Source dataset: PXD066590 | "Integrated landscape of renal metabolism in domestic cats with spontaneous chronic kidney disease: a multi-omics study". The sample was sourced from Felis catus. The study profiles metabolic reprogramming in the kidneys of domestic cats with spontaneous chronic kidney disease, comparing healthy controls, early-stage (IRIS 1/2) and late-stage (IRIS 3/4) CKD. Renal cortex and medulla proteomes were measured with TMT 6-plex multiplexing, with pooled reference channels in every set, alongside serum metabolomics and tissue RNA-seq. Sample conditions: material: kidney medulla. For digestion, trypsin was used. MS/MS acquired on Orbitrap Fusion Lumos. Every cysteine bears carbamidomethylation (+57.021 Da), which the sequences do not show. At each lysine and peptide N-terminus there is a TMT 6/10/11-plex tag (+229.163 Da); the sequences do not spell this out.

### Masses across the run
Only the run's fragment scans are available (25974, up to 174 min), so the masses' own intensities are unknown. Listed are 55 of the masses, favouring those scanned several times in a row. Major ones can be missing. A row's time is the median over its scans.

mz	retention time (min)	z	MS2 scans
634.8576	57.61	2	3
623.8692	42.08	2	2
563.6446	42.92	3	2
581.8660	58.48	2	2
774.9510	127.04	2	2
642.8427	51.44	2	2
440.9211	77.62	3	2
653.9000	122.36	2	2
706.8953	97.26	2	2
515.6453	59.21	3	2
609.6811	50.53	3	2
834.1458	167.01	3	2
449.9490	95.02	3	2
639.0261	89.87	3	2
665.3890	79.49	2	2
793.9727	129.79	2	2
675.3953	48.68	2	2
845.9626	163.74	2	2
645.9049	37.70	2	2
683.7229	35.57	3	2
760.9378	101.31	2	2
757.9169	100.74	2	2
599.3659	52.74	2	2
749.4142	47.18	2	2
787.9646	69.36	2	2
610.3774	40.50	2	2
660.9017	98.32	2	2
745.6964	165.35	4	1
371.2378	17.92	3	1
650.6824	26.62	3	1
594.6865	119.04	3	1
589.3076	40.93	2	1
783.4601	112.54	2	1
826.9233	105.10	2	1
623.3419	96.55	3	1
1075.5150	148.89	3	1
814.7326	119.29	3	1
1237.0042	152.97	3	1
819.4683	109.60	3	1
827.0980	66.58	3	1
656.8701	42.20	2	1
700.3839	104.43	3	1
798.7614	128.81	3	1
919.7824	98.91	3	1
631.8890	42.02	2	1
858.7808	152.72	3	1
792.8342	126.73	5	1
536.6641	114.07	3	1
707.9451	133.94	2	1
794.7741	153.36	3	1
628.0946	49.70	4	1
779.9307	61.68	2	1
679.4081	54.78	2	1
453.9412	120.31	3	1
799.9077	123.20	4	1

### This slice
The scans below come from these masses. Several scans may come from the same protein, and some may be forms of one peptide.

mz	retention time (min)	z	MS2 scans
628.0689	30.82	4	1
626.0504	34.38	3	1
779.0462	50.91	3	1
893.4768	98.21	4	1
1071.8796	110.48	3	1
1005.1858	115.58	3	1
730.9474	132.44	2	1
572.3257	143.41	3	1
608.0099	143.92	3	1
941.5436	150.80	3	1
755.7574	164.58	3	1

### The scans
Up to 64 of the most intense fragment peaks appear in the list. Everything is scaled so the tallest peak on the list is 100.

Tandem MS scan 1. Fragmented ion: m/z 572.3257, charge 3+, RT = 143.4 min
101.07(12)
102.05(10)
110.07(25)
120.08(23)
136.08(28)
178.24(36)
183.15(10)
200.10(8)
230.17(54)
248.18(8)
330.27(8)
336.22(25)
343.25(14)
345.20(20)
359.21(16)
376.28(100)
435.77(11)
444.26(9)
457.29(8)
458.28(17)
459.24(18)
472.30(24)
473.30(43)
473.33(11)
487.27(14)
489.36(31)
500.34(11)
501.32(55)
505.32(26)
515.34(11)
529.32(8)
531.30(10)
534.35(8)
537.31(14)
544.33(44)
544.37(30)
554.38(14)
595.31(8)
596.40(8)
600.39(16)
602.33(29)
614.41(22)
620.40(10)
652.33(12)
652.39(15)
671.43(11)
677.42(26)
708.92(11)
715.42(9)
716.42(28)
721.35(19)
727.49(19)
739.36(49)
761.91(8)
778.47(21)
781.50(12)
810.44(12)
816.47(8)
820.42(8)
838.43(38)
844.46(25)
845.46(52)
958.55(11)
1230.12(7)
Fragment assignments:
m/z 376.28: y1 +K
m/z 489.36: y2 +L
m/z 620.40: y3 +M
m/z 677.42: y4 +G
m/z 778.47: y5 +T
m/z 595.31: b3 +FSM
m/z 652.33: b4 +G
m/z 739.36: b5 +S
m/z 838.43: b6 +V
m/z 721.35: b5-H2O
m/z 820.42: b6-H2O
m/z 810.44: a6
m/z 120.08: F immonium
m/z 230.17: whole tag
Interpretation: FSMGSVVTGMLK
Match confidence: confident
Alternatives: none
Protein: Acyl-CoA dehydrogenase family member 9 (ACAD9, A0ABI7WV79)

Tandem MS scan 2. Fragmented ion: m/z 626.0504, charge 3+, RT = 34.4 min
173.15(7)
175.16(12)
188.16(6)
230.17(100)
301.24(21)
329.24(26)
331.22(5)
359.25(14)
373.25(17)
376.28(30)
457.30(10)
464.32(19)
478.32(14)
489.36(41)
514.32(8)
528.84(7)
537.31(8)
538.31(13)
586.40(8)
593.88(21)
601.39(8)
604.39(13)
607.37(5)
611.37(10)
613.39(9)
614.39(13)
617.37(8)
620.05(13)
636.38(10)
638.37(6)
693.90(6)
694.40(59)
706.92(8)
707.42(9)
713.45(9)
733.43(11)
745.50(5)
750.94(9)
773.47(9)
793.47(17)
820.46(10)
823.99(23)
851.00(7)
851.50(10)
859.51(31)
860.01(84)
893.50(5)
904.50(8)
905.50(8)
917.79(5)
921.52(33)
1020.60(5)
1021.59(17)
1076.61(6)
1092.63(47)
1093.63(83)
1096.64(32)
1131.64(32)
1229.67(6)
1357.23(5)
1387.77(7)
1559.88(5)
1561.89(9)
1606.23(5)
Fragment assignments:
m/z 376.28: y1 +K
m/z 489.36: y2 +I
m/z 604.39: y3 +D
m/z 733.43: y4 +E
m/z 820.46: y5 +S
m/z 921.52: y6 +T
m/z 1131.64: y8 +PI
m/z 773.47: y10 2+ +GK
m/z 331.22: b1 +T
m/z 745.50: b3 +GK
m/z 373.25: b3 2+
m/z 478.32: b5 2+ +PI
m/z 528.84: b6 2+ +T
m/z 1387.77: b9 +SED
m/z 694.40: b9 2+
m/z 750.94: b10 2+ +I
m/z 620.05: parent-H2O 3+
m/z 230.17: whole tag
Interpretation: TGKPITSEDIK
Match confidence: confident
Alternatives: none
Protein: ATP-dependent 6-phosphofructokinase (PFKM, A0ABI8AH60)

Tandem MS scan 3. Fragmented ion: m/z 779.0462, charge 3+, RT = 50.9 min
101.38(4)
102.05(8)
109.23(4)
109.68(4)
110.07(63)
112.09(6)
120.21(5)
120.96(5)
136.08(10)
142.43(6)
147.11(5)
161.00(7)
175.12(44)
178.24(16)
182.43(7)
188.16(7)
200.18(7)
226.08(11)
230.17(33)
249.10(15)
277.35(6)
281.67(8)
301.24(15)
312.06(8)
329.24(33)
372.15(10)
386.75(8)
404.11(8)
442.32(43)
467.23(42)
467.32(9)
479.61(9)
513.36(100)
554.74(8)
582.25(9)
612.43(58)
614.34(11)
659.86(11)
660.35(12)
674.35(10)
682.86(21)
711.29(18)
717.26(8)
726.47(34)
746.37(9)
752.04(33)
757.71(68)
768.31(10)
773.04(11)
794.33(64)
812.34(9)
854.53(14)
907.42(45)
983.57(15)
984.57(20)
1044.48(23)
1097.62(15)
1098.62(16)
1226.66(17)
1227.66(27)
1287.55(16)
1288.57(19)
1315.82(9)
Fragment assignments: -
Interpretation: unknown
A peptide near this m/z would explain some peaks: VLAVNQENEHLM(+15.99)EDYER, 3+, precursor 778.71. Ions: y1 175.12, b2 442.32, y3 467.23, b3 513.36, y4 582.25, b4 612.43, y5 711.29, b5 726.47, b6 854.53, b7 983.57, b8 1097.62, b9 1226.66

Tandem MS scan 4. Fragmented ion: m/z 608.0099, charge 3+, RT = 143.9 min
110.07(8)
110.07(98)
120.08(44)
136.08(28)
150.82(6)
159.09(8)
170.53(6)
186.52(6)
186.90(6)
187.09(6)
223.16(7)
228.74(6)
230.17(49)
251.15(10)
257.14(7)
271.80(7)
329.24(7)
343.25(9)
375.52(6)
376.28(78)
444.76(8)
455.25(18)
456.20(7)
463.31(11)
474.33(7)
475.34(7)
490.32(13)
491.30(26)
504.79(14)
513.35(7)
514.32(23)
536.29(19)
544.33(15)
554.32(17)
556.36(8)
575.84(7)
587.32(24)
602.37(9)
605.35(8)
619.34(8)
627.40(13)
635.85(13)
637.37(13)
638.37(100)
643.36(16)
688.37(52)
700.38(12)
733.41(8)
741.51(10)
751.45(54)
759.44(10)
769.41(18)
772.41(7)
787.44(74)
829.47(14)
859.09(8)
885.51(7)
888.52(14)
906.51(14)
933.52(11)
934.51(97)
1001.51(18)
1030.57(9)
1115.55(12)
Fragment assignments:
m/z 376.28: y1 +K
m/z 491.30: y2 +D
m/z 638.37: y3 +F
m/z 751.45: y4 +I
m/z 888.52: y5 +H
m/z 444.76: y5 2+
m/z 343.25: b1 +I
m/z 587.32: b3 +ED
m/z 688.37: b4 +T
m/z 787.44: b5 +V
m/z 934.51: b6 +F
m/z 536.29: b7 2+ +H
m/z 906.51: a6
m/z 223.16: internal HI-CO
m/z 251.15: internal HI
m/z 110.07: H immonium
m/z 120.08: F immonium
m/z 230.17: whole tag
Interpretation: IEDTVFHIFDK
Match confidence: confident
Alternatives: none
Protein: Uncharacterized protein (DIS3, A0ABI7VYW8)

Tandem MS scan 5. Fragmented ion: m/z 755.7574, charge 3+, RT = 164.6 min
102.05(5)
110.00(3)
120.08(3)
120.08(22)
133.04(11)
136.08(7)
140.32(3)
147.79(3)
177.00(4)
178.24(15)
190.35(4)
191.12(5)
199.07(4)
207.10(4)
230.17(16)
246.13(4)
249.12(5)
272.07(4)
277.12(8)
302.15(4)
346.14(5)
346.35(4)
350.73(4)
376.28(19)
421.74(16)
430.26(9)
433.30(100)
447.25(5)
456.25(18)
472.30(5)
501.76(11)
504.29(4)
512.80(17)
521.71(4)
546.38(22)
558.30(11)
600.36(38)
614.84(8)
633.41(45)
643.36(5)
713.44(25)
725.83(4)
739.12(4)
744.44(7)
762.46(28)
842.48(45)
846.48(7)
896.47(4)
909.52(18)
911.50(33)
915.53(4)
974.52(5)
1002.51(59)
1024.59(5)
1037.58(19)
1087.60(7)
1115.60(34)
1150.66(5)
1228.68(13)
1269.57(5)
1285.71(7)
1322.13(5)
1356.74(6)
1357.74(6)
Fragment assignments:
m/z 376.28: y1 +K
m/z 433.30: y2 +G
m/z 546.38: y3 +L
m/z 633.41: y4 +S
m/z 762.46: y5 +E
m/z 909.52: y6 +F
m/z 1037.58: y8 +GA
m/z 1150.66: y9 +L
m/z 472.30: b2 +EL
m/z 600.36: b3 +Q
m/z 713.44: b4 +L
m/z 842.48: b5 +E
m/z 1002.51: b6 +C
m/z 1115.60: b7 +L
m/z 1228.68: b8 +L
m/z 1285.71: b9 +G
m/z 1356.74: b10 +A
m/z 744.44: y5-H2O
m/z 974.52: a6
m/z 1087.60: a7
m/z 249.12: internal FE-CO
m/z 277.12: internal FE
m/z 102.05: E immonium
m/z 120.08: F immonium
m/z 133.04: C(cam) immonium
m/z 230.17: whole tag
m/z 1357.74: b10 M+1
Interpretation: ELQLECLLGAFESLGK
Match confidence: confident
Alternatives: none
Protein: Ecm29 proteasome adaptor and scaffold (ECPAS, A0ABI7WG39)

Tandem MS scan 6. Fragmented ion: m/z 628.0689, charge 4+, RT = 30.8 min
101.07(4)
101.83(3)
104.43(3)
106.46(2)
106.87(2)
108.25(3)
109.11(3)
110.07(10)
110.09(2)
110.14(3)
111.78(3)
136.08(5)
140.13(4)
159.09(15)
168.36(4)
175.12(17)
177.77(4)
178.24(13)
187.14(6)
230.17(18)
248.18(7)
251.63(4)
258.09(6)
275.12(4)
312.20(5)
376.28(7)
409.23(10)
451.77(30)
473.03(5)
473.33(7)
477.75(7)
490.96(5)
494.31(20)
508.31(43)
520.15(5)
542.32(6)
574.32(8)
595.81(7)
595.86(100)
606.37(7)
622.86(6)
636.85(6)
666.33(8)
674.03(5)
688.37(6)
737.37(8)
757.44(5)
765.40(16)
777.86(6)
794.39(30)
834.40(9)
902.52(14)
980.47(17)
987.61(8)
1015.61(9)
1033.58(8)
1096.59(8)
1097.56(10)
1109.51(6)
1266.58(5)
Fragment assignments:
m/z 175.12: y1 +R
m/z 409.23: y3 +PH
m/z 666.33: y5 +QE
m/z 737.37: y6 +A
m/z 794.39: y7 +G
m/z 980.47: y8 +W
m/z 1109.51: y9 +E
m/z 902.52: b7
m/z 451.77: b7 2+
m/z 1015.61: b8 +I
m/z 508.31: b8 2+
m/z 636.85: b10 2+ +PC
m/z 765.40: b12 2+ +QE
m/z 987.61: a8
m/z 101.07: Q immonium
m/z 110.07: H immonium
m/z 159.09: W immonium
m/z 230.17: whole tag
Interpretation: RATTVSGIPCQEWGAQEPHR
Match confidence: confident
Alternatives: none
Protein: Plasminogen (PLG, A0ABI7ZLQ3)

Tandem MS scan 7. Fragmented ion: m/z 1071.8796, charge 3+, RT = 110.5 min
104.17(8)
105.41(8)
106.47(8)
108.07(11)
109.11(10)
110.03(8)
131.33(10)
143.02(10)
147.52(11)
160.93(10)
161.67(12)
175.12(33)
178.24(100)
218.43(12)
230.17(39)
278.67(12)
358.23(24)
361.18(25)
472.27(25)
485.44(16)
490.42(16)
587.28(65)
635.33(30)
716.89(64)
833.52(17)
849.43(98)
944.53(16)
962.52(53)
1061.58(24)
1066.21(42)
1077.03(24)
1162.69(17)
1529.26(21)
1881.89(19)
Fragment assignments:
m/z 175.12: y1 +R
m/z 361.18: y3 +AD
m/z 587.28: y5 +PE
m/z 944.53: y6 +K
m/z 716.89: y11 2+
m/z 1077.03: y19 2+
m/z 358.23: b1 +Q
m/z 472.27: b2 +N
m/z 635.33: b3 +Y
m/z 849.43: b5 +VD
m/z 962.52: b6 +L
m/z 1061.58: b7 +V
m/z 1066.21: parent-NH3 3+
m/z 230.17: whole tag
Interpretation: QNYVDLVSGLSSSSDSSSQVKPEADR
Match confidence: probable
Alternatives: none
Protein: Enoyl-CoA delta isomerase 2 (ECI2, A0ABI8A1W1)

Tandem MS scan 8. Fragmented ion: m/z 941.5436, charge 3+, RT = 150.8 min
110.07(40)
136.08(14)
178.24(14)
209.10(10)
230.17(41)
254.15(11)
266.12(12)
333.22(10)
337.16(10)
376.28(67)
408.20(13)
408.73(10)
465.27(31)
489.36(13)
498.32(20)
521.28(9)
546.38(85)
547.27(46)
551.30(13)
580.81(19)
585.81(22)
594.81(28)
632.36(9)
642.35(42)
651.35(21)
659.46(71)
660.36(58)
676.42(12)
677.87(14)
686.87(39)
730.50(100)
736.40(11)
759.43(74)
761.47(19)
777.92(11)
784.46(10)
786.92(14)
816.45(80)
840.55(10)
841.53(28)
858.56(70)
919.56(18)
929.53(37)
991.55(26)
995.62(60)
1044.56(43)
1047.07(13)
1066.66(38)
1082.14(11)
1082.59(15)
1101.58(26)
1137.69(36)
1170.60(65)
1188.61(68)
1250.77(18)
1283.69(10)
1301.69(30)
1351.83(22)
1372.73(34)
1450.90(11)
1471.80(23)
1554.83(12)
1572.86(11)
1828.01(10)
Fragment assignments:
m/z 376.28: y1 +K
m/z 489.36: y2 +L
m/z 546.38: y3 +G
m/z 659.46: y4 +I
m/z 730.50: y5 +A
m/z 858.56: y6 +Q
m/z 995.62: y7 +H
m/z 498.32: y7 2+
m/z 1066.66: y8 +A
m/z 1137.69: y9 +A
m/z 1250.77: y10 +L
m/z 1351.83: y11 +T
m/z 676.42: y11 2+
m/z 1450.90: y12 +V
m/z 761.47: y13 2+ +A
m/z 1082.14: y20 2+
m/z 547.27: b3 +MGE
m/z 660.36: b4 +I
m/z 759.43: b5 +V
m/z 816.45: b6 +G
m/z 929.53: b7 +L
m/z 1044.56: b8 +D
m/z 1101.58: b9 +G
m/z 1188.61: b10 +S
m/z 1301.69: b11 +I
m/z 1372.73: b12 +A
m/z 1471.80: b13 +V
m/z 1572.86: b14 +T
m/z 1828.01: b17 +LAA
m/z 1047.07: b19 2+ +HQ
m/z 1082.59: b20 2+ +A
m/z 841.53: y6-NH3
m/z 642.35: b4-H2O
m/z 1170.60: b10-H2O
m/z 1283.69: b11-H2O
m/z 1554.83: b14-H2O
m/z 333.22: a1
m/z 632.36: a4
m/z 209.10: internal AH
m/z 266.12: internal HQ
m/z 337.16: internal AHQ
m/z 408.20: internal AAHQ
m/z 110.07: H immonium
m/z 230.17: whole tag
Interpretation: MGEIVGLDGSIAVTLAAHQAIGLK
Match confidence: confident
Alternatives: none
Protein: Acyl-CoA dehydrogenase family member 9 (ACAD9, A0ABI7WV79)

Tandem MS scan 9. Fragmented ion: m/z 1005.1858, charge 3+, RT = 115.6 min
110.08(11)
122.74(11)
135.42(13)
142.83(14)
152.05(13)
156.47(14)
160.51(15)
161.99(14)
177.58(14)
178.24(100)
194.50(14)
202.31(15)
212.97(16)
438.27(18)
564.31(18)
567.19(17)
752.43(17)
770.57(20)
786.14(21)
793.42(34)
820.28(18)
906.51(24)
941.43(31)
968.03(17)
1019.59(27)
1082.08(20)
Fragment assignments:
m/z 793.42: y6
m/z 906.51: y7 +L
m/z 1019.59: y8 +L
m/z 438.27: b2 +AH
m/z 564.31: b9 2+
Interpretation: AHDGGIYAISWSPDGTHLLSASGDK
Match confidence: possible
Alternatives: none
Protein: WD repeat domain 1 (WDR1, A0ABI7ZXA9), if the peptide is right

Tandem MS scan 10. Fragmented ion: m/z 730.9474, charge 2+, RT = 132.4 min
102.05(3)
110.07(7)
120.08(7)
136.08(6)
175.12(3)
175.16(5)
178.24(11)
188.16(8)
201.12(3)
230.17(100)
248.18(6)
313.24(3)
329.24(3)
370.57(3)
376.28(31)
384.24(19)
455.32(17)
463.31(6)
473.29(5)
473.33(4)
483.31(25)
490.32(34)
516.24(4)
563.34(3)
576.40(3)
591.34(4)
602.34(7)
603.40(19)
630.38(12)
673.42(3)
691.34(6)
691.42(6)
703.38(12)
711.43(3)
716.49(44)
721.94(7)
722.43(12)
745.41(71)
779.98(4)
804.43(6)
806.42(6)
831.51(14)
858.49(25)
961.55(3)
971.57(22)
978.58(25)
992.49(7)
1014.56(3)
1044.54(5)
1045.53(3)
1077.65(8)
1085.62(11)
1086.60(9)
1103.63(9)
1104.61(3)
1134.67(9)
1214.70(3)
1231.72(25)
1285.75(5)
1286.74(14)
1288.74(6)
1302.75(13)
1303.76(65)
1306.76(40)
Fragment assignments:
m/z 376.28: y1 +K
m/z 490.32: y2 +N
m/z 603.40: y3 +I
m/z 716.49: y4 +L
m/z 831.51: y5 +D
m/z 978.58: y6 +F
m/z 1077.65: y7 +V
m/z 1134.67: y8 +G
m/z 384.24: b2 +PG
m/z 483.31: b3 +V
m/z 630.38: b4 +F
m/z 745.41: b5 +D
m/z 858.49: b6 +L
m/z 971.57: b7 +I
m/z 1085.62: b8 +N
m/z 473.29: y2-NH3
m/z 961.55: y6-NH3
m/z 455.32: a3
m/z 721.94: parent-H2O 2+
m/z 722.43: parent-NH3 2+
m/z 120.08: F immonium
m/z 230.17: whole tag
Interpretation: PGVFDLINK
Match confidence: confident
Alternatives: none
Protein: Enoyl-CoA delta isomerase 2 (ECI2, A0ABI8A1W1)

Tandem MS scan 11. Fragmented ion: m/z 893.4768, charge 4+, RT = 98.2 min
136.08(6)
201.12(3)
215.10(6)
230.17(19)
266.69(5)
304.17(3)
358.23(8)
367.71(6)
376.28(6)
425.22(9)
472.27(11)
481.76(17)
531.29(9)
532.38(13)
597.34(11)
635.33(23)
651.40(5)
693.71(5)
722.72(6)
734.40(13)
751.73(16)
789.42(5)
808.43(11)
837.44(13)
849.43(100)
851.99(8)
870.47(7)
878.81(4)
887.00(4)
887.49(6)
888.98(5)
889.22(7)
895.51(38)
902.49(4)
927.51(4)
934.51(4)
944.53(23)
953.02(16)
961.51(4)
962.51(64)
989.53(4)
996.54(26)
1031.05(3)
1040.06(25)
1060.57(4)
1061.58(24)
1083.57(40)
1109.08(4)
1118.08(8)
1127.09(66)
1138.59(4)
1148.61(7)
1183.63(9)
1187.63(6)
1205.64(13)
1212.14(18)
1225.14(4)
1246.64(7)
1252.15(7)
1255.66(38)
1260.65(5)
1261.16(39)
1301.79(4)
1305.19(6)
Compared with scan 7, the neutral mass is about 357.26 Da heavier. The peaks in common include that scan's b1, b2, b3, b5, b6 and b7. Shifted by that mass, divided by the ion's charge: scan 7's y1 to 532.38 (y2 here), y5 to 944.53 (y6 here), y6 to 1301.79 (y7 here), y11 2+ to 895.51 (y12 2+ here), y19 2+ to 1255.66 (y20 2+ here).
Fragment assignments:
m/z 376.28: y1 +K
m/z 532.38: y2 +R
m/z 266.69: y2 2+
m/z 944.53: y6
m/z 1301.79: y7 +K
m/z 651.40: y7 2+
m/z 851.99: y11 2+
m/z 895.51: y12 2+ +S
m/z 597.34: y12 3+
m/z 953.02: y13 2+ +D
m/z 996.54: y14 2+ +S
m/z 1040.06: y15 2+ +S
m/z 693.71: y15 3+
m/z 1083.57: y16 2+ +S
m/z 722.72: y16 3+
m/z 1127.09: y17 2+ +S
m/z 751.73: y17 3+
m/z 1183.63: y18 2+ +L
m/z 789.42: y18 3+
m/z 1212.14: y19 2+ +G
m/z 808.43: y19 3+
m/z 1255.66: y20 2+ +S
m/z 837.44: y20 3+
m/z 1305.19: y21 2+ +V
m/z 870.47: y21 3+
m/z 358.23: b1 +Q
m/z 472.27: b2 +N
m/z 635.33: b3 +Y
m/z 734.40: b4 +V
m/z 849.43: b5 +D
m/z 962.51: b6 +L
m/z 1061.58: b7 +V
m/z 1148.61: b8 +S
m/z 1205.64: b9 +G
m/z 927.51: y6-NH3
m/z 887.00: y12-NH3 2+
m/z 1031.05: y15-H2O 2+
m/z 1118.08: y17-H2O 2+
m/z 1246.64: y20-H2O 2+
m/z 1187.63: b9-H2O
m/z 934.51: a6
m/z 888.98: parent-H2O 4+
m/z 889.22: parent-NH3 4+
m/z 201.12: internal LS
m/z 215.10: internal VD
m/z 136.08: Y immonium
m/z 230.17: whole tag
Interpretation: QNYVDLVSGLSSSSDSSSQVKPEADRK
Match confidence: confident
Alternatives: none
Protein: Enoyl-CoA delta isomerase 2 (ECI2, A0ABI8A1W1)

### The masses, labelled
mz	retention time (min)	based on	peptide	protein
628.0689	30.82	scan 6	RATTVSGIPCQEWGAQEPHR	PLG
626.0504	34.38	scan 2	TGKPITSEDIK	PFKM
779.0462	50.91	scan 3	unknown	-
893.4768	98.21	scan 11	QNYVDLVSGLSSSSDSSSQVKPEADRK	ECI2
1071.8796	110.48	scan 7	QNYVDLVSGLSSSSDSSSQVKPEADR	ECI2
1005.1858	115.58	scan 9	AHDGGIYAISWSPDGTHLLSASGDK (uncertain)	WDR1, if the peptide is right
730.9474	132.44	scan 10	PGVFDLINK	ECI2
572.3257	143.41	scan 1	FSMGSVVTGMLK	ACAD9
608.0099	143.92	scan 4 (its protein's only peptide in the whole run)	IEDTVFHIFDK	DIS3 (rests on one peptide)
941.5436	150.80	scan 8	MGEIVGLDGSIAVTLAAHQAIGLK	ACAD9
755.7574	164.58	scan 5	ELQLECLLGAFESLGK	ECPAS

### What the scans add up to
- Scans 1 and 8: 2 peptides of Acyl-CoA dehydrogenase family member 9 (ACAD9, A0ABI7WV79). These scans cover residues 128-151 and 305-316 of its 621 residues.
- Scans 7, 10 and 11: 3 peptides of Enoyl-CoA delta isomerase 2 (ECI2, A0ABI8A1W1). These scans cover residues 77-85 and 104-130 of its 389 residues.